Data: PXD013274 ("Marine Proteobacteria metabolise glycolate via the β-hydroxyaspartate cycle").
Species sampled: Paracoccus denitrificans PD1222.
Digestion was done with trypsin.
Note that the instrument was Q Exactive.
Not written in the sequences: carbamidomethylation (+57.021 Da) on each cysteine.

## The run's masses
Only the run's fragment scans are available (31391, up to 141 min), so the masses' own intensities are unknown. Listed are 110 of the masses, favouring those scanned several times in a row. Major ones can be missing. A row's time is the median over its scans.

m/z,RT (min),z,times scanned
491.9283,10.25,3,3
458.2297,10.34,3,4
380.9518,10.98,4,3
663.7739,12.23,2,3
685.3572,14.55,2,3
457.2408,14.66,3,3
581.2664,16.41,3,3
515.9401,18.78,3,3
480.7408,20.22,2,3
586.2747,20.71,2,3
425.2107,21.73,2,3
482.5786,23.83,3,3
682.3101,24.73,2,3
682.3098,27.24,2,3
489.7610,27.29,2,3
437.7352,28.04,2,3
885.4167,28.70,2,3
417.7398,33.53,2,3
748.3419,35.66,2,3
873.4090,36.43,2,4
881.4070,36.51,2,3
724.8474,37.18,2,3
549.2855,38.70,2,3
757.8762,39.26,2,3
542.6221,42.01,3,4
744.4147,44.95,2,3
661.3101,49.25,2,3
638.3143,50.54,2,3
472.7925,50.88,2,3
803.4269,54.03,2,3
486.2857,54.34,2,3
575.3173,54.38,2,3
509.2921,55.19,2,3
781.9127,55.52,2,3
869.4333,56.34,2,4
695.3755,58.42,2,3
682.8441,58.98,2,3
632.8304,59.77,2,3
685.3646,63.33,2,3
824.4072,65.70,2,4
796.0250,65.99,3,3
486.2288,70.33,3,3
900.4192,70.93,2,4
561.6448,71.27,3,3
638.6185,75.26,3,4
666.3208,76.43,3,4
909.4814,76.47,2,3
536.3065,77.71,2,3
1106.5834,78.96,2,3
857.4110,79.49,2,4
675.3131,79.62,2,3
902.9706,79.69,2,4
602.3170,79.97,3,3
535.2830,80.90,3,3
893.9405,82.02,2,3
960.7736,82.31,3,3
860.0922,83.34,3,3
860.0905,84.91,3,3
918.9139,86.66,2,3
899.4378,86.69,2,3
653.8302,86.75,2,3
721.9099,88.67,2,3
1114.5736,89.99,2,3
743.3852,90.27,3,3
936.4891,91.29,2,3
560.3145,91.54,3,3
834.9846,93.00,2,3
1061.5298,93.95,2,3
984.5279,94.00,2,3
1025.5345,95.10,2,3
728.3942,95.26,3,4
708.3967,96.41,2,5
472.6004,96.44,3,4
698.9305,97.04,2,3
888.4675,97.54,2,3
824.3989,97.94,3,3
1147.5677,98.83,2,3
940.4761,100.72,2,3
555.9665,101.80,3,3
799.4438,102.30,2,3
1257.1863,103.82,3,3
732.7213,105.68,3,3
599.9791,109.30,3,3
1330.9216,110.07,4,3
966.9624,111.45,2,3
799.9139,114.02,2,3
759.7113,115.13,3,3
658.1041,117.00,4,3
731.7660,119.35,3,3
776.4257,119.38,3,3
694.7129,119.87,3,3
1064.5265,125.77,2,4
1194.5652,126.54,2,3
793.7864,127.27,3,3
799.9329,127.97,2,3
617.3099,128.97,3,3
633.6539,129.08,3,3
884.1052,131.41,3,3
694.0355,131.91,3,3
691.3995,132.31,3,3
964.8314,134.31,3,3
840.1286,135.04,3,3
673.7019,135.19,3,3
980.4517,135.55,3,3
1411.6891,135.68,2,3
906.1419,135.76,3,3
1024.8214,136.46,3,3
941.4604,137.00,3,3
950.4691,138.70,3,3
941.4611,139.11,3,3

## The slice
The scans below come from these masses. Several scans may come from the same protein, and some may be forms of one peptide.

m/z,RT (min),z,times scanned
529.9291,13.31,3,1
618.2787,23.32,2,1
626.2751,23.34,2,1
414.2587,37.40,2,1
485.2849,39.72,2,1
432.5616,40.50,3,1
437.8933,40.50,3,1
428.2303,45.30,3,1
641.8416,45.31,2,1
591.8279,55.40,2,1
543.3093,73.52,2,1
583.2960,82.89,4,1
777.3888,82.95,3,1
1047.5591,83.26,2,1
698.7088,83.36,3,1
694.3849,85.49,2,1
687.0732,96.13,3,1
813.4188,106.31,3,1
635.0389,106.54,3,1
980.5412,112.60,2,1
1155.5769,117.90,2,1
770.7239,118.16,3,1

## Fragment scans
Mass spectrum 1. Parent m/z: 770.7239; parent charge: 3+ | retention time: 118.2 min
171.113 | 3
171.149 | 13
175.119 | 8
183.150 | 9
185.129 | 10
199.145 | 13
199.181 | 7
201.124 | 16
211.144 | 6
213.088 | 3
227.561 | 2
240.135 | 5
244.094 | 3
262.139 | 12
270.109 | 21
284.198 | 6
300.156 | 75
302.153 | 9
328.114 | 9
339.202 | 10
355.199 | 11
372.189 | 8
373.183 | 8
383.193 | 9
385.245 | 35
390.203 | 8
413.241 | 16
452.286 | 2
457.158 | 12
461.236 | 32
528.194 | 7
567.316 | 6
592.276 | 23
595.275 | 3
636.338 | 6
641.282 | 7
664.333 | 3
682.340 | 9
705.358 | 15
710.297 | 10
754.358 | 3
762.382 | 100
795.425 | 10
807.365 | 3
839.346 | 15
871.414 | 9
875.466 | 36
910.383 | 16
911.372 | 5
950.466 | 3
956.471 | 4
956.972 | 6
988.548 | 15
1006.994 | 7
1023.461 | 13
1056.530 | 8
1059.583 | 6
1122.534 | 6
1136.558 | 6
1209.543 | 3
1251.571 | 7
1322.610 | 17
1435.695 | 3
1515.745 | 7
Annotated peaks: y2 +DK = 262.139 | y3 +Q = 390.203 | y4 +A = 461.236 | y5 +M = 592.276 | y6 +L = 705.358 | y7 +G = 762.382 | y8 +I = 875.466 | y9 +L = 988.548 | y10 +A = 1059.583 | y14 = 1515.745 | b2 +IA = 185.129 | b3 +D = 300.156 | b4 +I = 413.241 | b6 +PG = 567.316 | b7 +D = 682.340 | b8 +L = 795.425 | b11 +PDD = 1122.534 | b12 +E = 1251.571 | b13 +A = 1322.610 | b14 +L = 1435.695 | y3-H2O = 372.189 | y7-NH3++ = 373.183 | b7-H2O = 664.333 | a4 = 385.245 | IG internal = 171.113 | IP-CO internal = 183.150 | IP internal = 211.144 | PD internal = 213.088 | QD internal = 244.094 | PGD internal = 270.109 | LIG internal = 284.198 | GLM internal = 302.153 | PDD internal = 328.114 | DIPG internal = 383.193 | PDDE internal = 457.158 | PDDEA internal = 528.194 | PGDLPD internal = 595.275 | PDDEAL internal = 641.282
Assignment: IADIPGDLPDDEALIGLMAQDK
ID confidence: 0.99
Also possible: n/a
Protein: 3-dehydroquinate synthase (aroB, A1B1J4)

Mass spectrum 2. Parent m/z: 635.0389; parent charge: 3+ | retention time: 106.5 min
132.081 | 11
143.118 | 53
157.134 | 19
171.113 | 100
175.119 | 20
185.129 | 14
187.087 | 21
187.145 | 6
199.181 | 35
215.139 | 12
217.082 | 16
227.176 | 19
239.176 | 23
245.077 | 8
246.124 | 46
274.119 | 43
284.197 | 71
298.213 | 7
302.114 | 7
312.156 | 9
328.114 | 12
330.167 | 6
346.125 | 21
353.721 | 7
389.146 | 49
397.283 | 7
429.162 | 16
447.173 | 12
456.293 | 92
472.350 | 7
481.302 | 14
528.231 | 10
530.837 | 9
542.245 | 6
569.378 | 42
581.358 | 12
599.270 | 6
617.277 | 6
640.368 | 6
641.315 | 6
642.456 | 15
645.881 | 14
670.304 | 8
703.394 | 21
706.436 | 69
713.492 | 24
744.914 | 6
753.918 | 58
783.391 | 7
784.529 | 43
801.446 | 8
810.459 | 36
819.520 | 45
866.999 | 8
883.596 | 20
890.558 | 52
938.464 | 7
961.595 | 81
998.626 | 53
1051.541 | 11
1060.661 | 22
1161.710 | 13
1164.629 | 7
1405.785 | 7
Annotated peaks: y1 +R = 175.119 | y4 +PAL = 456.293 | y5 +L = 569.378 | y6 +H = 706.436 | y6++ = 353.721 | y7 +L = 819.520 | y8 +A = 890.558 | y9 +A = 961.595 | y9++ = 481.302 | y10 +V = 1060.661 | y10++ = 530.837 | y11 +T = 1161.710 | y11++ = 581.358 | y12++ +E = 645.881 | y13 +D = 1405.785 | y13++ = 703.394 | y14++ +T = 753.918 | y15++ +L = 810.459 | y16++ +I = 866.999 | b2 +VA = 171.113 | b3 +I = 284.197 | b4 +L = 397.283 | y14-H2O++ = 744.914 | a2 = 143.118 | AI-CO internal = 157.134 | AI internal = 185.129 | LT-CO internal = 187.145 | IL-CO internal = 199.181 | LT internal = 215.139 | TD internal = 217.082 | IL internal = 227.176 | DE internal = 245.077 | AIL internal = 298.213 | LTD-H2O internal = 312.156 | TDE-H2O internal = 328.114 | LTD internal = 330.167 | TDE internal = 346.125 | TDET internal = 447.173
Assignment: VAILTDETVAALHLPALR
ID confidence: 0.99
Also possible: n/a
Protein: 3-dehydroquinate synthase (aroB, A1B1J4)

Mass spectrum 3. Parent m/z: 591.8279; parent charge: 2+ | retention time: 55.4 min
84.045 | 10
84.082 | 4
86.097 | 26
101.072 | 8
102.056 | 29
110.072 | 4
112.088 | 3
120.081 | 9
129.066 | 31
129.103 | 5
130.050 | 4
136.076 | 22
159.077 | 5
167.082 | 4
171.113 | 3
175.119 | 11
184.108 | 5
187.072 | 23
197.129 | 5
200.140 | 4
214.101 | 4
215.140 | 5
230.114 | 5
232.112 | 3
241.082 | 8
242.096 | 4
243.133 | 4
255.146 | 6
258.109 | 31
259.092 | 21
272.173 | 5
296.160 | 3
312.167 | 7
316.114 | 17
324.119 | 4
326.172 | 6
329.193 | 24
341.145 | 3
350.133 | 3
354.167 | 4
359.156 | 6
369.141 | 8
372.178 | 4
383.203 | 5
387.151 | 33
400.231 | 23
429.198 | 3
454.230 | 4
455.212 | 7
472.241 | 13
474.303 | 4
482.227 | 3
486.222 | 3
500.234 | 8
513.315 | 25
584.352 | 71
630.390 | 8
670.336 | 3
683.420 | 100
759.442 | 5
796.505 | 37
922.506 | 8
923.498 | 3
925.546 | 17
Annotated peaks: y1 +R = 175.119 | y2 +P = 272.173 | y3 +G = 329.193 | y4 +A = 400.231 | y5 +L = 513.315 | y6 +A = 584.352 | y7 +V = 683.420 | y8 +I = 796.505 | y9 +E = 925.546 | b2 +AG = 129.066 | b3 +E = 258.109 | b4 +E = 387.151 | b5 +I = 500.234 | b7 +VA = 670.336 | y2-NH3 = 255.146 | y3-NH3 = 312.167 | y4-NH3 = 383.203 | b4-H2O = 369.141 | b5-H2O = 482.227 | a2 = 101.072 | a3 = 230.114 | a4 = 359.156 | a5 = 472.241 | GE-CO internal = 159.077 | VA internal = 171.113 | GE internal = 187.072 | EI-CO internal = 215.140 | EE-H2O internal = 241.082 | EI internal = 243.133 | EE internal = 259.092 | GEE internal = 316.114 | EEI-H2O internal = 354.167 | EEI internal = 372.178 | GEEI internal = 429.198 | E-H2O immonium = 84.045 | L/I immonium = 86.097 | E immonium = 102.056 | R-NH3 immonium = 112.088
Assignment: AGEEIVALAGPR
ID confidence: 0.99
Also possible: n/a
Protein: 3-dehydroquinate synthase (aroB, A1B1J4)

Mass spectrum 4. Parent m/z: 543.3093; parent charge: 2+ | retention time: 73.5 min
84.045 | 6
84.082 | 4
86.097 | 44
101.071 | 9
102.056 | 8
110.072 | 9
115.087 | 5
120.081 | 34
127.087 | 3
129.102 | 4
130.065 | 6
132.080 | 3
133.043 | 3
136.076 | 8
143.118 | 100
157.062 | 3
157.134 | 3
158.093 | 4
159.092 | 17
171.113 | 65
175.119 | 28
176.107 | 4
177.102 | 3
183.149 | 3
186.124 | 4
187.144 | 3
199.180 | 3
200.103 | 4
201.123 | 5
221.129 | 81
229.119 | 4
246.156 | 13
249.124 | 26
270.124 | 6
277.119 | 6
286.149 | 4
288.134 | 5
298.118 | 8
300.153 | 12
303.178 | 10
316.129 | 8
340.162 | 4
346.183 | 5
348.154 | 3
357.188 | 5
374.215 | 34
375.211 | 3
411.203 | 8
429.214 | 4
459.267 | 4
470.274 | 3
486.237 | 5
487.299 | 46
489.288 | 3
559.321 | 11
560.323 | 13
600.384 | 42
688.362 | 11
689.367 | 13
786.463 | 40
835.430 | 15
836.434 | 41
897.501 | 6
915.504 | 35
Annotated peaks: y1 +R = 175.119 | y2 +Q = 303.178 | y3 +A = 374.215 | y4 +L = 487.299 | y5 +L = 600.384 | y6 +W = 786.463 | y7 +E = 915.504 | b2 +AV = 171.113 | b3 +E = 300.153 | b4 +W = 486.237 | y1-NH3 = 158.093 | y2-NH3 = 286.149 | y3-NH3 = 357.188 | y4-NH3 = 470.274 | y7-H2O = 897.501 | a2 = 143.118 | AQ internal = 200.103 | VE-CO internal = 201.123 | VE internal = 229.119 | EW-CO internal = 288.134 | EW-H2O internal = 298.118 | EW internal = 316.129 | EWL-H2O internal = 411.203 | EWL internal = 429.214 | E-H2O immonium = 84.045 | L/I immonium = 86.097 | Q immonium = 101.071 | E immonium = 102.056 | W immonium = 159.092
Assignment: AVEWLLAQR
ID confidence: 0.99
Also possible: n/a
Protein: 3-dehydroquinate synthase (aroB, A1B1J4)

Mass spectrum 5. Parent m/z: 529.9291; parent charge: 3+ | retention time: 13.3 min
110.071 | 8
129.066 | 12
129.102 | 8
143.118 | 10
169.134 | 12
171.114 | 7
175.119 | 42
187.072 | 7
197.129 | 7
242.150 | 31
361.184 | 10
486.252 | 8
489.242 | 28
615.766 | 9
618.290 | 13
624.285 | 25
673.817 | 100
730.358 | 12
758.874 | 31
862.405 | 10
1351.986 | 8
Annotated peaks: y1 +R = 175.119 | y3 +GE = 361.184 | y4 +Q = 489.242 | y5 +E = 618.290 | y10++ = 624.285 | y11++ +V = 673.817 | y12++ +I = 730.358 | y13++ +G = 758.874 | b2 +AG = 129.066 | b3 +I = 242.150 | y10-NH3++ = 615.766 | GI-CO internal = 143.118 | GI internal = 171.114 | GE internal = 187.072
Assignment: AGIVQRDETEQGER
ID confidence: 0.99
Also possible: n/a
Protein: 3-dehydroquinate synthase (aroB, A1B1J4)

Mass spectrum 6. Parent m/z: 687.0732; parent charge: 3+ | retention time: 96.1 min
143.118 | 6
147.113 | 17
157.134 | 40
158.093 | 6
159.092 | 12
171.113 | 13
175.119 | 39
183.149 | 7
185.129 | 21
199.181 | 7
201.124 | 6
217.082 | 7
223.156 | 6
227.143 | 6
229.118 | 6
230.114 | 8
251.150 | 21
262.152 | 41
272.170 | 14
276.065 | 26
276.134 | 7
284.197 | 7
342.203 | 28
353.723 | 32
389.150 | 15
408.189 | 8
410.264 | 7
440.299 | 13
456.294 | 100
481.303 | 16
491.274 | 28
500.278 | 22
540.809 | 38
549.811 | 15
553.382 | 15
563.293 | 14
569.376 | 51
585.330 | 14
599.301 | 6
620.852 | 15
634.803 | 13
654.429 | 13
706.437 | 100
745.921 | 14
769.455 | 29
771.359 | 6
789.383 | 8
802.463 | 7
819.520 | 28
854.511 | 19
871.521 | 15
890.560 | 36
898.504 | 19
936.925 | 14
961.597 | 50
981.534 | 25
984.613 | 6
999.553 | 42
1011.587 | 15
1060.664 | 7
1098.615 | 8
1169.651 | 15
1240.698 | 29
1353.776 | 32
Relative to scan 2, the neutral mass is about 156.10 Da heavier. The peaks in common include that scan's y5, y6, y6++, y7, y8, y9, y9++ and y10. Shifted by that mass: that scan's b3 to 440.299 (b4 here), b4 to 553.382 (b5 here).
Annotated peaks: y1 +R = 175.119 | y4 +PAL = 456.294 | y5 +L = 569.376 | y6 +H = 706.437 | y6++ = 353.723 | y7 +L = 819.520 | y7++ = 410.264 | y8 +A = 890.560 | y9 +A = 961.597 | y9++ = 481.303 | y10 +V = 1060.664 | b4 = 440.299 | b5 +L = 553.382 | b6 +T = 654.429 | b7 +D = 769.455 | b8 +E = 898.504 | b9 +T = 999.553 | b9++ = 500.278 | b10 +V = 1098.615 | b10++ = 549.811 | b11 +A = 1169.651 | b11++ = 585.330 | b12 +A = 1240.698 | b12++ = 620.852 | b13 +L = 1353.776 | b14++ +H = 745.921 | b15++ +L = 802.463 | y1-NH3 = 158.093 | b9-H2O = 981.534 | b9-H2O++ = 491.274 | b10-H2O++ = 540.809 | VA-CO internal = 143.118 | AI-CO internal = 157.134 | VA internal = 171.113 | AI internal = 185.129 | TV internal = 201.124 | TD internal = 217.082 | LH-CO internal = 223.156 | LH internal = 251.150 | VAI internal = 284.197
Assignment: RVAILTDETVAALHLPALR
ID confidence: 0.99
Also possible: n/a
Protein: 3-dehydroquinate synthase (aroB, A1B1J4)

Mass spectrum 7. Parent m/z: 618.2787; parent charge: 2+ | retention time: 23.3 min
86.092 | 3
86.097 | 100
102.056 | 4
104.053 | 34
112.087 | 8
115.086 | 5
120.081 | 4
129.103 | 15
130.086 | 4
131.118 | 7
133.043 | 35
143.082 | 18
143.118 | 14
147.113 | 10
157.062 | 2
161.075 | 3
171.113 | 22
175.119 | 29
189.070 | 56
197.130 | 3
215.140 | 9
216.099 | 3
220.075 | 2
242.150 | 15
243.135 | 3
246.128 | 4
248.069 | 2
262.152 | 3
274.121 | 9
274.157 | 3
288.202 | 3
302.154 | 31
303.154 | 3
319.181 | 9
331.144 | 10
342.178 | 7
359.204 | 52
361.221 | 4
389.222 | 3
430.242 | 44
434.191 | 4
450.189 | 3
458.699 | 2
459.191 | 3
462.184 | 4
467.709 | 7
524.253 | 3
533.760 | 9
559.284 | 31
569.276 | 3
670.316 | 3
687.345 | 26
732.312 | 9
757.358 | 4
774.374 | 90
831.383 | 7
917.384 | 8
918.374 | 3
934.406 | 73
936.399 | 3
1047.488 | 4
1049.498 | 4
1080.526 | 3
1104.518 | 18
Annotated peaks: y1 +R = 175.119 | y2 +S = 262.152 | y3 +P = 359.204 | y4 +A = 430.242 | y5 +E = 559.284 | y6 +Q = 687.345 | y7 +S = 774.374 | y8 +C = 934.406 | y8++ = 467.709 | y9 +L = 1047.488 | y9++ = 524.253 | y10 +G = 1104.518 | b2 +MG = 189.070 | b3 +L = 302.154 | b4 +C = 462.184 | y3-NH3 = 342.178 | y6-NH3 = 670.316 | y7-NH3 = 757.358 | y8-NH3 = 917.384 | y8-H2O++ = 458.699 | y8-NH3++ = 459.191 | a2 = 161.075 | a3 = 274.157 | a4 = 434.191 | GL-CO internal = 143.118 | GL internal = 171.113 | SQ internal = 216.099 | CS-CO internal = 220.075 | LC-CO internal = 246.128 | CS internal = 248.069 | LC internal = 274.121 | GLC internal = 331.144 | L/I immonium = 86.097 | E immonium = 102.056 | M immonium = 104.053 | R-NH3 immonium = 112.087 | C(cam) immonium = 133.043
Assignment: MGLCSQEAPSR
ID confidence: 0.99
Also possible: n/a
Protein: 3-dehydroquinate synthase (aroB, A1B1J4)

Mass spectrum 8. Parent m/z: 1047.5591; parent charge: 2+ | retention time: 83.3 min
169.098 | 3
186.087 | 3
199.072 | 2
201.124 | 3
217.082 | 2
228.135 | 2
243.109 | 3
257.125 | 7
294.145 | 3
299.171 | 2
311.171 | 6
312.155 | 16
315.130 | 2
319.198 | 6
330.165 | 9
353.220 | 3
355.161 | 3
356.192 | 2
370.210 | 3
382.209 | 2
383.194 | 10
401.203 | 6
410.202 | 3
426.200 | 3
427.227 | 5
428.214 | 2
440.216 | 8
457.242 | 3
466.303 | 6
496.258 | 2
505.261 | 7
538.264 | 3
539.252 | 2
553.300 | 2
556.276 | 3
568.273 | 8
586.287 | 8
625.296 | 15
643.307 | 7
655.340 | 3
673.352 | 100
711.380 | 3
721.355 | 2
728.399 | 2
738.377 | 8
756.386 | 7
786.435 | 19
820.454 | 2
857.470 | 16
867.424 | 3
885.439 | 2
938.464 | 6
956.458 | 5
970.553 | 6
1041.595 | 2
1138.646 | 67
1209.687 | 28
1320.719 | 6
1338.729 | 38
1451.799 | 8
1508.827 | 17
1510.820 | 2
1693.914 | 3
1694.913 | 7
Annotated peaks: y3 +ATK = 319.198 | y5 +GE = 505.261 | y7 +PA = 673.352 | y8 +L = 786.435 | y9 +A = 857.470 | y10 +L = 970.553 | y11 +A = 1041.595 | y12 +P = 1138.646 | y13 +A = 1209.687 | y14 +E = 1338.729 | y15 +I = 1451.799 | y16 +G = 1508.827 | y18 +GQ = 1693.914 | b2 +ES = 217.082 | b3 +L = 330.165 | b4 +A = 401.203 | b6 +GQ = 586.287 | b7 +G = 643.307 | b8 +I = 756.386 | b9 +E = 885.439 | b10 +A = 956.458 | y7-H2O = 655.340 | y14-H2O = 1320.719 | b2-H2O = 199.072 | b3-H2O = 312.155 | b4-H2O = 383.194 | b5-H2O = 440.216 | b6-H2O = 568.273 | b7-H2O = 625.296 | b8-H2O = 738.377 | b9-H2O = 867.424 | b10-H2O = 938.464 | a8 = 728.399 | AP internal = 169.098 | GQ internal = 186.087 | SL internal = 201.124 | GQG internal = 243.109 | AGQ internal = 257.125 | QGI internal = 299.171 | APAL internal = 353.220 | PAGE internal = 355.161 | GQGI internal = 356.192 | LAGQ internal = 370.210 | PAGEA internal = 426.200 | QGIE internal = 428.214 | PALAL internal = 466.303
Assignment: ESLAGQGIEAPALALPAGEATK
ID confidence: 0.99
Also possible: n/a
Protein: 3-dehydroquinate synthase (aroB, A1B1J4)

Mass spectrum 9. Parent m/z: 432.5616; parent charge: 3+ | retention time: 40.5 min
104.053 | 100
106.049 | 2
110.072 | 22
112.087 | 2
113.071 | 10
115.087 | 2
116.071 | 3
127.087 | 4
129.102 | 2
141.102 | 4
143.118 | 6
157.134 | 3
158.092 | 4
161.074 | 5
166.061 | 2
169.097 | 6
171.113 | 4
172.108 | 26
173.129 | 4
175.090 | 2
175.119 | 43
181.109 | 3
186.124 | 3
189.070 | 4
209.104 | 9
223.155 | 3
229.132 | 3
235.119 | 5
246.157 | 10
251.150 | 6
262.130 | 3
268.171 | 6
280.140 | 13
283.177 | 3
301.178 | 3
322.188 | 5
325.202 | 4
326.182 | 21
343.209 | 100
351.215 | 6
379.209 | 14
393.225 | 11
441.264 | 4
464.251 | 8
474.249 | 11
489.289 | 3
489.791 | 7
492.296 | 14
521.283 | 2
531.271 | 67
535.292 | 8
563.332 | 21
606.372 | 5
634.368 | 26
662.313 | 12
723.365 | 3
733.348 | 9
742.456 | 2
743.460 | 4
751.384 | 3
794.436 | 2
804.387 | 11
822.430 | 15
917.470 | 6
Annotated peaks: y1 +R = 175.119 | y2 +A = 246.157 | y3 +P = 343.209 | y3++ = 172.108 | y4 +M = 474.249 | y5 +G = 531.271 | y6 +M = 662.313 | y7 +A = 733.348 | y8 +A = 804.387 | y9 +L = 917.470 | b2 +VA = 171.113 | b4 +AH = 379.209 | b5 +L = 492.296 | b6 +A = 563.332 | b7 +A = 634.368 | b9 +MG = 822.430 | y1-NH3 = 158.092 | y2-NH3 = 229.132 | y3-NH3 = 326.182 | a2 = 143.118 | a4 = 351.215 | a7 = 606.372 | a9 = 794.436 | PA-CO internal = 141.102 | MG-CO internal = 161.074 | PA internal = 169.097 | AH-CO internal = 181.109 | MG internal = 189.070 | AH internal = 209.104 | HL-CO internal = 223.155 | HL internal = 251.150 | AAH internal = 280.140 | AHL internal = 322.188 | AAHL internal = 393.225 | M immonium = 104.053 | H immonium = 110.072 | R-NH3 immonium = 112.087
Assignment: VAAHLAAMGMPAR
ID confidence: 0.99
Also possible: n/a
Protein: 3-dehydroquinate synthase (aroB, A1B1J4)

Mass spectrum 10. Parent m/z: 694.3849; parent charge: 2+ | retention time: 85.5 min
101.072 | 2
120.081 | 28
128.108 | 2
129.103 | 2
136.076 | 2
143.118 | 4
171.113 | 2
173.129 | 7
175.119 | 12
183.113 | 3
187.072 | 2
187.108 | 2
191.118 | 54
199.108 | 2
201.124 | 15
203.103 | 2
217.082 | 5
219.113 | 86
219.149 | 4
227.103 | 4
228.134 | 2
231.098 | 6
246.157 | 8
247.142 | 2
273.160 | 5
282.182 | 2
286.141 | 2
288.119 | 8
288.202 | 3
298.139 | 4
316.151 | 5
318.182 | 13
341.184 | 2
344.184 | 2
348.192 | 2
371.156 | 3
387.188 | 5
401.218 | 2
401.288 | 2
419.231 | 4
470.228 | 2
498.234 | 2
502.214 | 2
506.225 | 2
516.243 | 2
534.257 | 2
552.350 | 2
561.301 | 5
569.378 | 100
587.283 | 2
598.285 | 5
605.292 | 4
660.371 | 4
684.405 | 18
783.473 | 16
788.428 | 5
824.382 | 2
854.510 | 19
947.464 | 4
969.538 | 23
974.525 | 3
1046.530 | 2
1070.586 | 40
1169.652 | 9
Annotated peaks: y1 +R = 175.119 | y2 +L = 288.202 | y3 +L = 401.288 | y5 +PA = 569.378 | y6 +D = 684.405 | y7 +V = 783.473 | y8 +A = 854.510 | y9 +D = 969.538 | y10 +T = 1070.586 | y11 +V = 1169.652 | b2 +AF = 219.113 | b3 +V = 318.182 | b4 +T = 419.231 | b5 +D = 534.257 | b6 +A = 605.292 | y5-NH3 = 552.350 | b4-H2O = 401.218 | b5-H2O = 516.243 | b6-H2O = 587.283 | a2 = 191.118 | AV-CO internal = 143.118 | AV internal = 171.113 | VT-CO internal = 173.129 | VT-H2O internal = 183.113 | DA internal = 187.072 | VT internal = 201.124 | TD internal = 217.082 | FV-CO internal = 219.149 | FV internal = 247.142 | PAL internal = 282.182 | DAV internal = 286.141 | TDA internal = 288.119 | VTD-H2O internal = 298.139 | VTD internal = 316.151 | FVT internal = 348.192 | VTDA internal = 387.188 | F immonium = 120.081
Assignment: AFVTDAVDPALLR
ID confidence: 0.99
Also possible: n/a
Protein: 3-dehydroquinate synthase (aroB, A1B1J4)

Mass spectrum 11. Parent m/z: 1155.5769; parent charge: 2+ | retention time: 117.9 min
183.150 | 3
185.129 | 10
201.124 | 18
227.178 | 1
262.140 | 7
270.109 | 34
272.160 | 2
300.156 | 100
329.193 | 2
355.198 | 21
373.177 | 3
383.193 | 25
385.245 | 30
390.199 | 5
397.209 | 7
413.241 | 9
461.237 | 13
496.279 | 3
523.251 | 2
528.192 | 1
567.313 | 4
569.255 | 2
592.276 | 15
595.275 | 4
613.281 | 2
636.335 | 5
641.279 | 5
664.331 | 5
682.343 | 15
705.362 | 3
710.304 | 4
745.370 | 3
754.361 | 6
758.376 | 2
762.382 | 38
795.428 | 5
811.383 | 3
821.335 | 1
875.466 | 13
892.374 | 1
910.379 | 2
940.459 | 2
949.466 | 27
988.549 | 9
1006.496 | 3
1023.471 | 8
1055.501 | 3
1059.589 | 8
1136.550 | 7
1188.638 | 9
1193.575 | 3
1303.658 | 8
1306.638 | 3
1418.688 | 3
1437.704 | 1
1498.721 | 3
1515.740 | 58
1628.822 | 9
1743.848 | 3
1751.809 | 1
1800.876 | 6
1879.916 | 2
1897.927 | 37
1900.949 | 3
The same neutral mass as scan 1, in a different charge state and at about the same time. Recurring here: scan 1's y4, y5, y6, y7, y8, y9, y10 and y14.
Annotated peaks: y2 +DK = 262.140 | y3 +Q = 390.199 | y4 +A = 461.237 | y5 +M = 592.276 | y6 +L = 705.362 | y7 +G = 762.382 | y8 +I = 875.466 | y9 +L = 988.549 | y10 +A = 1059.589 | y11 +E = 1188.638 | y12 +D = 1303.658 | y13 +D = 1418.688 | y14 +P = 1515.740 | y14++ = 758.376 | y15 +L = 1628.822 | y16 +D = 1743.848 | y17 +G = 1800.876 | y18 +P = 1897.927 | y18++ = 949.466 | b2 +IA = 185.129 | b3 +D = 300.156 | b4 +I = 413.241 | b6 +PG = 567.313 | b7 +D = 682.343 | b8 +L = 795.428 | y3-NH3 = 373.177 | y14-NH3 = 1498.721 | y18-H2O = 1879.916 | y18-H2O++ = 940.459 | b7-H2O = 664.331 | a3 = 272.160 | a4 = 385.245 | LI internal = 227.178 | PGD internal = 270.109 | DIPG internal = 383.193 | ADIP internal = 397.209 | PDDEA internal = 528.192 | PGDLPD internal = 595.275 | PDDEAL internal = 641.279
Assignment: IADIPGDLPDDEALIGLMAQDK
ID confidence: 0.99
Also possible: n/a
Protein: 3-dehydroquinate synthase (aroB, A1B1J4)

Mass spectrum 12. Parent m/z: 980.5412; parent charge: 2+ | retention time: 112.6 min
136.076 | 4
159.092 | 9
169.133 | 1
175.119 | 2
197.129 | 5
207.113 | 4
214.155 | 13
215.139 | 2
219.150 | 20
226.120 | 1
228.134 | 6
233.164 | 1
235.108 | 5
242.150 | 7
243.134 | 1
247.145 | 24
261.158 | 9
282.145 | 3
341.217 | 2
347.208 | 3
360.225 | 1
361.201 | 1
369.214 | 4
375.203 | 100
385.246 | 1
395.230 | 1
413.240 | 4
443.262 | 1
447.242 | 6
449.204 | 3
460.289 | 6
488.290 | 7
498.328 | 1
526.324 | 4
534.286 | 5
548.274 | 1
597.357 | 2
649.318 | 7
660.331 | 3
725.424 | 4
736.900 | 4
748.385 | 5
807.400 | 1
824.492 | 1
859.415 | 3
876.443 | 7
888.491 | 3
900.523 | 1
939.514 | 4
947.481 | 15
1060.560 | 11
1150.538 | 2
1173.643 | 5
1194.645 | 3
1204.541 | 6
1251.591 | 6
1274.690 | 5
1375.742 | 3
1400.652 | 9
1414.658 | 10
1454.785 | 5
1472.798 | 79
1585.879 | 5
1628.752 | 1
Annotated peaks: y3 +GGK = 261.158 | y4 +V = 360.225 | y6 +SS = 534.286 | y7 +D = 649.318 | y8 +V = 748.385 | y9 +Q = 876.443 | y10 +A = 947.481 | y11 +L = 1060.560 | y12 +L = 1173.643 | y13 +T = 1274.690 | y14 +T = 1375.742 | y15 +P = 1472.798 | y15++ = 736.900 | y16 +I = 1585.879 | b2 +FV = 247.145 | b3 +Q = 375.203 | b4 +I = 488.290 | b8 = 900.523 | y9-NH3 = 859.415 | y15-H2O = 1454.785 | a2 = 219.150 | a3 = 347.208 | TL-H2O internal = 197.129 | QI-CO internal = 214.155 | TL internal = 215.139 | VQ internal = 228.134 | QI internal = 242.150 | VQI internal = 341.217 | IPTT internal = 413.240 | PTTLL internal = 526.324 | PTTLLA internal = 597.357
Assignment: FVQIPTTLLAQVDSSVGGK
ID confidence: 0.99
Also possible: n/a
Protein: 3-dehydroquinate synthase (aroB, A1B1J4)
Looks chimeric with: SFVDVYTDDLFGAEIDR/2 at m/z 981.46, with y1 = 175.119 | b2 = 235.108 | b4 = 449.204 | b5 = 548.274 | y6 = 660.331 | y7 = 807.400 | y10 = 1150.538 | y11 = 1251.591 | y12 = 1414.658 | y14 = 1628.752

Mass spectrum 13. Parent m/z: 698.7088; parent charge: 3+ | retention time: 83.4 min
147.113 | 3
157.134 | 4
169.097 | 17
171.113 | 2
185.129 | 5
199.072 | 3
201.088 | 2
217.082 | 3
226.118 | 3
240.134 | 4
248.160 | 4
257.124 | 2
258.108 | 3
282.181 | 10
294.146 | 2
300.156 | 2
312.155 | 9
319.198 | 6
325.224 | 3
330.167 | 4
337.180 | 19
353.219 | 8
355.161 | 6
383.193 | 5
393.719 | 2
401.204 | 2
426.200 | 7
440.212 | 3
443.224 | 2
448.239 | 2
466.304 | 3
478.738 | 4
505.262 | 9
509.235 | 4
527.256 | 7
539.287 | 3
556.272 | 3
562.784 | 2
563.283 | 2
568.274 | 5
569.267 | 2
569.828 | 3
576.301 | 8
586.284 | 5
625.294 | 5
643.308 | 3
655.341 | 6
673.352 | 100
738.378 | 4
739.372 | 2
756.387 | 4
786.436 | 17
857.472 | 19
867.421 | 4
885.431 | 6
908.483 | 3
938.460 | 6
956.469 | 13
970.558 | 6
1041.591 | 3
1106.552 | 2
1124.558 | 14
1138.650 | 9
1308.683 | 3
Same neutral mass as scan 8, in a different charge state and at about the same time. Shared peaks include that scan's y3, y5, y7, y8, y9, y10, y11 and y12.
Annotated peaks: y1 +K = 147.113 | y2 +T = 248.160 | y3 +A = 319.198 | y4 +E = 448.239 | y5 +G = 505.262 | y6 +A = 576.301 | y7 +P = 673.352 | y7++ = 337.180 | y8 +L = 786.436 | y8++ = 393.719 | y9 +A = 857.472 | y10 +L = 970.558 | y11 +A = 1041.591 | y12 +P = 1138.650 | y12++ = 569.828 | b2 +ES = 217.082 | b3 +L = 330.167 | b4 +A = 401.204 | b6 +GQ = 586.284 | b7 +G = 643.308 | b8 +I = 756.387 | b9 +E = 885.431 | b10 +A = 956.469 | b12 +PA = 1124.558 | b14 +LA = 1308.683 | y7-H2O = 655.341 | b2-H2O = 199.072 | b3-H2O = 312.155 | b4-H2O = 383.193 | b5-H2O = 440.212 | b6-H2O = 568.274 | b7-H2O = 625.294 | b8-H2O = 738.378 | b9-H2O = 867.421 | b10-H2O = 938.460 | b12-H2O = 1106.552 | LA-CO internal = 157.134 | AP internal = 169.097 | GI internal = 171.113 | LA internal = 185.129 | EA internal = 201.088 | PAG internal = 226.118 | APA internal = 240.134 | AGQ internal = 257.124 | AGE internal = 258.108 | PAL internal = 282.181 | GIE internal = 300.156 | APAL internal = 353.219 | PAGE internal = 355.161 | PAGEA internal = 426.200 | PALAL internal = 466.304
Assignment: ESLAGQGIEAPALALPAGEATK
ID confidence: 0.99
Also possible: n/a
Protein: 3-dehydroquinate synthase (aroB, A1B1J4)

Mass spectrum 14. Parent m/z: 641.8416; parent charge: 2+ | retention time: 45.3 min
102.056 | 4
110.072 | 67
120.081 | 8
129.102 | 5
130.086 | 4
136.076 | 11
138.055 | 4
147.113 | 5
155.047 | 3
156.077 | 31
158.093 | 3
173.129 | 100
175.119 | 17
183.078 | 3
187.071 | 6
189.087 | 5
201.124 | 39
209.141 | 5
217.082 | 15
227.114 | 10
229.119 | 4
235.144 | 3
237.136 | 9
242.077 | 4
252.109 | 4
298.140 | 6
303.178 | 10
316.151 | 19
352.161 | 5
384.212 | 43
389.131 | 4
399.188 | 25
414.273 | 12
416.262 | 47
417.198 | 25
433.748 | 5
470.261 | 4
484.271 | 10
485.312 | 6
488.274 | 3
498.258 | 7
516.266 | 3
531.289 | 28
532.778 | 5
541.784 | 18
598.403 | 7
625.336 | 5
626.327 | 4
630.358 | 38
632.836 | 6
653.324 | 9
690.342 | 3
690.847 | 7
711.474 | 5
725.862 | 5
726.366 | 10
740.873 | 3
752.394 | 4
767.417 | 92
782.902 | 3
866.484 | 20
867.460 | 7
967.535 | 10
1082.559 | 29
Annotated peaks: y1 +R = 175.119 | y3 +GA = 303.178 | y4 +L = 416.262 | y5 +D = 531.289 | y6 +V = 630.358 | y7 +H = 767.417 | y7++ = 384.212 | y8 +V = 866.484 | y8++ = 433.748 | y9 +T = 967.535 | y9++ = 484.271 | y10 +D = 1082.559 | y10++ = 541.784 | b2 +SI = 201.124 | b3 +D = 316.151 | b4 +T = 417.198 | b5 +V = 516.266 | b6 +H = 653.324 | b7 +V = 752.394 | y1-NH3 = 158.093 | y10-H2O++ = 532.778 | b3-H2O = 298.140 | b4-H2O = 399.188 | b5-H2O = 498.258 | a2 = 173.129 | a5 = 488.274 | a6 = 625.336 | prec-H2O++ = 632.836 | DT-CO internal = 189.087 | VH-CO internal = 209.141 | DT internal = 217.082 | ID internal = 229.119 | VH internal = 237.136 | HVD internal = 352.161 | H immonium = 110.072
Assignment: SIDTVHVDLGAR
ID confidence: 0.99
Also possible: n/a
Protein: 3-dehydroquinate synthase (aroB, A1B1J4)

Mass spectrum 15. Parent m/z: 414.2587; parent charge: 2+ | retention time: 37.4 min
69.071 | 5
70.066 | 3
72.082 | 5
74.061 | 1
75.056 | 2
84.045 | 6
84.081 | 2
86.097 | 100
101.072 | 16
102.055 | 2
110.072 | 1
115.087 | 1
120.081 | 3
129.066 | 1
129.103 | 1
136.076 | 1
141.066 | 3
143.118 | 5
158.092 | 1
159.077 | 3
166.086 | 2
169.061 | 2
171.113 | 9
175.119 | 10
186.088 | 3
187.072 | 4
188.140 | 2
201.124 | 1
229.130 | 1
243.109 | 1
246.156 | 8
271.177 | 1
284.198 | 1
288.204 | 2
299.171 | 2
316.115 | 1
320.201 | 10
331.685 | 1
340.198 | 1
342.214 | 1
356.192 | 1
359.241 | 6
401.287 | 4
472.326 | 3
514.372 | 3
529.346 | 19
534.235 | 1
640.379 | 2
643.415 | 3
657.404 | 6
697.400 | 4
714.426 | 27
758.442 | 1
Annotated peaks: y1 +R = 175.119 | y2 +A = 246.156 | y3 +L = 359.241 | y4 +L = 472.326 | y5 +G = 529.346 | y6 +Q = 657.404 | y7 +G = 714.426 | b2 +IG = 171.113 | b3 +Q = 299.171 | b4 +G = 356.192 | y1-NH3 = 158.092 | y2-NH3 = 229.130 | y3-NH3 = 342.214 | y6-NH3 = 640.379 | y7-NH3 = 697.400 | a2 = 143.118 | a3 = 271.177 | GQ internal = 186.088 | GQG internal = 243.109 | GLL internal = 284.198 | Q-NH3 immonium = 84.045 | L/I immonium = 86.097 | Q immonium = 101.072
Assignment: IGQGLLAR
ID confidence: 0.99
Also possible: n/a
Protein: 3-dehydroquinate synthase (aroB, A1B1J4)

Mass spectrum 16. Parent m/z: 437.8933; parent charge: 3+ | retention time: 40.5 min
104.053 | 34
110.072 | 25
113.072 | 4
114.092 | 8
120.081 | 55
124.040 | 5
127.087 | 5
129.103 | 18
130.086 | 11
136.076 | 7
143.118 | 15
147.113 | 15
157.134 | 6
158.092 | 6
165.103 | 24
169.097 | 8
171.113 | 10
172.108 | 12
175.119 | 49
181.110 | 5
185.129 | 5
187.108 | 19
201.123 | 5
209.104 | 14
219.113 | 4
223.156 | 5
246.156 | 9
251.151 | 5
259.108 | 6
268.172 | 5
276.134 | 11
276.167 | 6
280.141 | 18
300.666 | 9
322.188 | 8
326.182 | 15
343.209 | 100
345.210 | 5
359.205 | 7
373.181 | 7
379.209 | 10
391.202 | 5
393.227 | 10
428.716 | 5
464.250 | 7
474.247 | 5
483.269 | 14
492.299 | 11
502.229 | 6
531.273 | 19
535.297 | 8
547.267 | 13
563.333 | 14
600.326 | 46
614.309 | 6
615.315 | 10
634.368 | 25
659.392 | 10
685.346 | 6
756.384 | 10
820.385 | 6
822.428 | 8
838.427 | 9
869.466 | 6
Relative to scan 9, this peptide measures about 16.00 Da heavier. Shared peaks include that scan's b6, b7, y1, y2, y3, y3++, y4 and y5. Shifted by that mass: scan 9's b9 to 838.427, y8 to 820.385.
Annotated peaks: y1 +R = 175.119 | y2 +A = 246.156 | y3 +P = 343.209 | y3++ = 172.108 | y4 +M = 474.247 | y5 +G = 531.273 | y8 +AAM[+15.9949] = 820.385 | b2 +VA = 171.113 | b4 +AH = 379.209 | b5 +L = 492.299 | b6 +A = 563.333 | b7 +A = 634.368 | b8++ +M[+15.9949] = 391.202 | b9 +G = 838.427 | y1-NH3 = 158.092 | y3-NH3 = 326.182 | y6-CH4SO = 614.309 | y7-CH4SO = 685.346 | y8-CH4SO = 756.384 | y9-CH4SO = 869.466 | a2 = 143.118 | LA-CO internal = 157.134 | PA internal = 169.097 | AH-CO internal = 181.110 | LA internal = 185.129 | AH internal = 209.104 | HL-CO internal = 223.156 | HL internal = 251.151 | AAH internal = 280.141 | AHL internal = 322.188 | AAHL internal = 393.227 | M immonium = 104.053 | H immonium = 110.072
Assignment: VAAHLAAM[+15.9949]GMPAR
ID confidence: 0.95
Also possible: n/a
Protein: 3-dehydroquinate synthase (aroB, A1B1J4)

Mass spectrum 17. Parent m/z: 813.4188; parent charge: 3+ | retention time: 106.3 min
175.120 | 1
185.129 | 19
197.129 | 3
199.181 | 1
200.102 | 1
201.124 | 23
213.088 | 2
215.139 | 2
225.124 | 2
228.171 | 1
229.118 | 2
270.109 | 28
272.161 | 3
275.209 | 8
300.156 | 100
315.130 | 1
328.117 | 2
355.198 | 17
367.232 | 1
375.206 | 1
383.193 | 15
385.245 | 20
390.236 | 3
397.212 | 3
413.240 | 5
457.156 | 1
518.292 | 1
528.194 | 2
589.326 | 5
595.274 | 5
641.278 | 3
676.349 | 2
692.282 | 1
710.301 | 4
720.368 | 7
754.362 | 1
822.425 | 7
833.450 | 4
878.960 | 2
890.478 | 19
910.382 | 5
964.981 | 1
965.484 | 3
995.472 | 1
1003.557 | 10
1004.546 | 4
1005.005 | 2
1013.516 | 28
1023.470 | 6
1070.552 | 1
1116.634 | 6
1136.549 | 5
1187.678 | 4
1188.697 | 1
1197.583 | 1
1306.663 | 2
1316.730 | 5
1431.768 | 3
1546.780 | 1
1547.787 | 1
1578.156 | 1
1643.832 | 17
Against scan 1, this peptide measures about 128.08 Da heavier. Shared peaks include that scan's b2, b3 and b4. Moved by the same mass: that scan's y3 to 518.292 (y4 here), y4 to 589.326 (y5 here), y5 to 720.368 (y6 here), y6 to 833.450 (y7 here), y7 to 890.478 (y8 here).
Annotated peaks: y2 +KK = 275.209 | y3 +D = 390.236 | y4 +Q = 518.292 | y5 +A = 589.326 | y6 +M = 720.368 | y7 +L = 833.450 | y8 +G = 890.478 | y9 +I = 1003.557 | y10 +L = 1116.634 | y11 +A = 1187.678 | y12 +E = 1316.730 | y13 +D = 1431.768 | y14 +D = 1546.780 | y15 +P = 1643.832 | y15++ = 822.425 | y16++ +L = 878.960 | y18++ +GD = 964.981 | y19++ +P = 1013.516 | b2 +IA = 185.129 | b3 +D = 300.156 | b4 +I = 413.240 | y19-NH3++ = 1005.005 | a3 = 272.161 | a4 = 385.245 | AQ internal = 200.102 | DI-CO internal = 201.124 | PD internal = 213.088 | DI internal = 229.118 | PGD internal = 270.109 | AQD internal = 315.130 | DIPG internal = 383.193 | ADIP internal = 397.212 | PDDE internal = 457.156 | PDDEA internal = 528.194 | PGDLPD internal = 595.274 | PDDEAL internal = 641.278 | y14 isotope = 1547.787
Assignment: IADIPGDLPDDEALIGLMAQDKK
ID confidence: 0.99
Also possible: n/a
Protein: 3-dehydroquinate synthase (aroB, A1B1J4)

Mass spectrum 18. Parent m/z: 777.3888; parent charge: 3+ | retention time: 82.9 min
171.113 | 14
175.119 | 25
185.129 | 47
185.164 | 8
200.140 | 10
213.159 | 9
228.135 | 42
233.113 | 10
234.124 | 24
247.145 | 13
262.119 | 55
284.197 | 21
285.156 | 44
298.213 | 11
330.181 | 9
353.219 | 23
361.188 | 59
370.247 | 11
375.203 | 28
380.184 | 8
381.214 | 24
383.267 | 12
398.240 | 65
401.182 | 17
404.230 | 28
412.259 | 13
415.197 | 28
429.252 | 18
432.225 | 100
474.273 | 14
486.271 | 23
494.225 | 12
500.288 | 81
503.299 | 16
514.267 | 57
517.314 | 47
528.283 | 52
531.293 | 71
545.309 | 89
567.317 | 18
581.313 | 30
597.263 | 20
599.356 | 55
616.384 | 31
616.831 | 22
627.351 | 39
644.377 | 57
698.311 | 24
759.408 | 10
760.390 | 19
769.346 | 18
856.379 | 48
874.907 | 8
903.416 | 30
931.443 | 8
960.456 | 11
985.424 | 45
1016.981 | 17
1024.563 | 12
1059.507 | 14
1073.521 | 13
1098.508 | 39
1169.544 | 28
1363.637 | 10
Annotated peaks: y1 +R = 175.119 | y5 = 597.263 | y6 +T = 698.311 | y7 +A = 769.346 | y8 +S = 856.379 | y9 +E = 985.424 | y10 +L = 1098.508 | y11 +A = 1169.544 | y13 +GH = 1363.637 | y16++ +HTF = 874.907 | y17++ +G = 903.416 | y19++ +NL = 1016.981 | y20++ +L = 1073.521 | b2 +AL = 185.129 | b3 +L = 298.213 | b4 +N = 412.259 | b10 = 1024.563 | b11++ +H = 581.313 | b12++ +A = 616.831 | NLG internal = 285.156 | LNLG internal = 398.240
Assignment: ALLNLGHTFGHALESATGYSDR
ID confidence: 0.99
Also possible: n/a
Protein: 3-dehydroquinate synthase (aroB, A1B1J4)

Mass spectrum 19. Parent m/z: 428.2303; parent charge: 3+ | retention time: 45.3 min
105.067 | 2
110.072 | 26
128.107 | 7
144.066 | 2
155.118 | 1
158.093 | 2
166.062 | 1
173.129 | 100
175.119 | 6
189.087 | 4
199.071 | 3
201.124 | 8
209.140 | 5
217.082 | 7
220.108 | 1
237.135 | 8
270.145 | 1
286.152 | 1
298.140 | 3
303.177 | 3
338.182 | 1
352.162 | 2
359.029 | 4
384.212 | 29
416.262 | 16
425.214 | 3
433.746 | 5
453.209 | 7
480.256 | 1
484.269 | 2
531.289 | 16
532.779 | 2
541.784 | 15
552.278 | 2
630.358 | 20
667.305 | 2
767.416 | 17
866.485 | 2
The same neutral mass as scan 14, in a different charge state and at about the same time. Recurring here: that scan's y5, y6, y7, y7++, y8, y8++, y9++ and y10++.
Annotated peaks: y1 +R = 175.119 | y3 +GA = 303.177 | y4 +L = 416.262 | y5 +D = 531.289 | y6 +V = 630.358 | y7 +H = 767.416 | y7++ = 384.212 | y8 +V = 866.485 | y8++ = 433.746 | y9++ +T = 484.269 | y10++ +D = 541.784 | b2 +SI = 201.124 | y1-NH3 = 158.093 | y3-NH3 = 286.152 | y10-H2O++ = 532.779 | b3-H2O = 298.140 | a2 = 173.129 | DT-CO internal = 189.087 | DT-H2O internal = 199.071 | VH-CO internal = 209.140 | DT internal = 217.082 | VH internal = 237.135 | TVH internal = 338.182 | HVD internal = 352.162 | DTVH internal = 453.209 | H immonium = 110.072
Assignment: SIDTVHVDLGAR
ID confidence: 0.99
Also possible: n/a
Protein: 3-dehydroquinate synthase (aroB, A1B1J4)

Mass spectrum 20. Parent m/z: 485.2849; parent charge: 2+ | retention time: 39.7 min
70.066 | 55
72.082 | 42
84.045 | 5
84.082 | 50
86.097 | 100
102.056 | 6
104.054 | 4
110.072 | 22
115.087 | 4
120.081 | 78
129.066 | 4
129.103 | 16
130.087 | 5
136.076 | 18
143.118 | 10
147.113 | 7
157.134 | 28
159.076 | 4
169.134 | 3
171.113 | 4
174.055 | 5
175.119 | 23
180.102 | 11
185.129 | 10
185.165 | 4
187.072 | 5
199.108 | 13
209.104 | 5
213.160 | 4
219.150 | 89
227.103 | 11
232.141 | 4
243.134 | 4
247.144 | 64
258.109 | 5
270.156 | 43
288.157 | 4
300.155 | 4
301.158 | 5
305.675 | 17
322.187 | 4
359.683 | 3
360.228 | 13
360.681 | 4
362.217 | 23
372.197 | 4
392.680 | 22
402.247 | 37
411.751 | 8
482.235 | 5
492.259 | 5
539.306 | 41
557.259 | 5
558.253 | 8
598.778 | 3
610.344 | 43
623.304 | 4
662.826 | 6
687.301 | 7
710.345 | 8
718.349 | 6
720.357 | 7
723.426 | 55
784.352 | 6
Annotated peaks: y1 +R = 175.119 | y2 +G = 232.141 | y4 +GI = 402.247 | y5 +H = 539.306 | y5++ = 270.156 | y6 +A = 610.344 | y6++ = 305.675 | y7 +L = 723.426 | y7++ = 362.217 | y8++ +V = 411.751 | b2 +FV = 247.144 | b3 +L = 360.228 | a2 = 219.150 | GI-CO internal = 143.118 | LA-CO internal = 157.134 | GI internal = 171.113 | LA internal = 185.129 | VL-CO internal = 185.165 | AH internal = 209.104 | VL internal = 213.160 | LAH internal = 322.187 | V immonium = 72.082 | L/I immonium = 86.097 | H immonium = 110.072 | F immonium = 120.081
Assignment: FVLAHGIGR
ID confidence: 0.99
Also possible: n/a
Protein: 3-dehydroquinate synthase (aroB, A1B1J4)

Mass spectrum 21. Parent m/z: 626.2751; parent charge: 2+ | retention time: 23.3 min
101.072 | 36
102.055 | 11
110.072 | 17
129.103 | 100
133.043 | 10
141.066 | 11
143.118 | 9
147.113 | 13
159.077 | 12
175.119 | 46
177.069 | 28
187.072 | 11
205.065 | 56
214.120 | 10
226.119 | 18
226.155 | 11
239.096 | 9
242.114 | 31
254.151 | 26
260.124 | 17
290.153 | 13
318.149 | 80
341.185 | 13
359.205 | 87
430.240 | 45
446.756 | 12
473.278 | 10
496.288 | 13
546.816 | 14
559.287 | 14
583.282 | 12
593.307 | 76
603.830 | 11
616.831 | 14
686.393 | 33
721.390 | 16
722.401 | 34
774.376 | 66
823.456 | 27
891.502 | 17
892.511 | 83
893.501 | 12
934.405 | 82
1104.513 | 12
Compared with scan 7, the neutral mass is about 15.99 Da heavier. Shared peaks include scan 7's y1, y3, y4, y5, y7, y8 and y10. Shifted by that mass: that scan's b2 to 205.065, b3 to 318.149.
Annotated peaks: y1 +R = 175.119 | y3 +PS = 359.205 | y4 +A = 430.240 | y5 +E = 559.287 | y7 +SQ = 774.376 | y8 +C = 934.405 | y10 +GL = 1104.513 | b2 +M[+15.9949]G = 205.065 | b3 +L = 318.149 | b2-CH4SO = 141.066 | b3-CH4SO = 254.151 | a2 = 177.069 | a3 = 290.153 | Q immonium = 101.072 | E immonium = 102.055 | C(cam) immonium = 133.043
Assignment: M[+15.9949]GLCSQEAPSR
ID confidence: 0.99
Also possible: n/a
Protein: 3-dehydroquinate synthase (aroB, A1B1J4)

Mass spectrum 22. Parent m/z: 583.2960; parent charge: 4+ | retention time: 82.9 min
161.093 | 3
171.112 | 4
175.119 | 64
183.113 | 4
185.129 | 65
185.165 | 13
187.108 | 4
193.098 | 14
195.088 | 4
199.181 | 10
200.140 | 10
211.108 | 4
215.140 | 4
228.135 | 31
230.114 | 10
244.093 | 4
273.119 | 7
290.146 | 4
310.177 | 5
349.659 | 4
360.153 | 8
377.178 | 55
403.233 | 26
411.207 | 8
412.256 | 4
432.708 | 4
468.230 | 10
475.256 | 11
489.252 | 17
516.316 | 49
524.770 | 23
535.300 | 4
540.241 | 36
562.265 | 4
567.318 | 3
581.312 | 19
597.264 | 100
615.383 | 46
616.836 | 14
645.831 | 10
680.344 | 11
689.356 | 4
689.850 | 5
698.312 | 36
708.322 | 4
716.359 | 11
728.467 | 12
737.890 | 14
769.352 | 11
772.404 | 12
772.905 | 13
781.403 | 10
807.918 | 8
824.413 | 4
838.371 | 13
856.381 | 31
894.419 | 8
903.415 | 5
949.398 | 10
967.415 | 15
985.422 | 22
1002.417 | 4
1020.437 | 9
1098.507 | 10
Same neutral mass as scan 18, at another charge and at about the same time. The peaks in common include scan 18's y1, y5, y6, y7, y8, y9, y10 and y17++.
Annotated peaks: y1 +R = 175.119 | y2 +D = 290.146 | y3 +S = 377.178 | y4 +Y = 540.241 | y5 +G = 597.264 | y6 +T = 698.312 | y6++ = 349.659 | y7 +A = 769.352 | y8 +S = 856.381 | y9 +E = 985.422 | y10 +L = 1098.507 | y17++ = 903.415 | b2 +AL = 185.129 | b4 +LN = 412.256 | b11++ = 581.312 | b12++ +A = 616.836 | b14++ +LE = 737.890 | y2-NH3 = 273.119 | y3-NH3 = 360.153 | y8-H2O = 838.371 | y9-H2O = 967.415 | b15-H2O++ = 772.404 | b15-NH3++ = 772.905 | b16-H2O++ = 807.918 | LG internal = 171.112 | GH internal = 195.088 | LN-CO internal = 200.140 | LN internal = 228.135 | ATG internal = 230.114
Assignment: ALLNLGHTFGHALESATGYSDR
ID confidence: 0.99
Also possible: n/a
Protein: 3-dehydroquinate synthase (aroB, A1B1J4)

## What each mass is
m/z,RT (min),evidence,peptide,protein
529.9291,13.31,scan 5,AGIVQRDETEQGER,aroB
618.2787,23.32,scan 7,MGLCSQEAPSR,aroB
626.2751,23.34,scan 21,M[+15.9949]GLCSQEAPSR,aroB
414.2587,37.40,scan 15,IGQGLLAR,aroB
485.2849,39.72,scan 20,FVLAHGIGR,aroB
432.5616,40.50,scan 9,VAAHLAAMGMPAR,aroB
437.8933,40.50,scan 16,VAAHLAAM[+15.9949]GMPAR,aroB
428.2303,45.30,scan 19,SIDTVHVDLGAR,aroB
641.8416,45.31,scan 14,SIDTVHVDLGAR,aroB
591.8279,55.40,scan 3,AGEEIVALAGPR,aroB
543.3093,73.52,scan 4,AVEWLLAQR,aroB
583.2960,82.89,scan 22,ALLNLGHTFGHALESATGYSDR,aroB
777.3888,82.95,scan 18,ALLNLGHTFGHALESATGYSDR,aroB
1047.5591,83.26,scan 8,ESLAGQGIEAPALALPAGEATK,aroB
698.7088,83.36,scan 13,ESLAGQGIEAPALALPAGEATK,aroB
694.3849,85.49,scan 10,AFVTDAVDPALLR,aroB
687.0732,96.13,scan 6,RVAILTDETVAALHLPALR,aroB
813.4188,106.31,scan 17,IADIPGDLPDDEALIGLMAQDKK,aroB
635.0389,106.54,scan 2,VAILTDETVAALHLPALR,aroB
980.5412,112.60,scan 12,FVQIPTTLLAQVDSSVGGK,aroB
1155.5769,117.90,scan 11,IADIPGDLPDDEALIGLMAQDK,aroB
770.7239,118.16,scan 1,IADIPGDLPDDEALIGLMAQDK,aroB

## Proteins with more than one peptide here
- Scans 1, 2, 3, 4, 5, 6, 7, 8, 9, 10, 11, 12, 13, 14, 15, 16, 17, 18, 19, 20, 21 and 22: 16 peptides of 3-dehydroquinate synthase (aroB, A1B1J4). These scans cover residues 2-13, 19-79, 87-95, 127-145, 229-264, 285-331 and 339-360 of its 367 residues.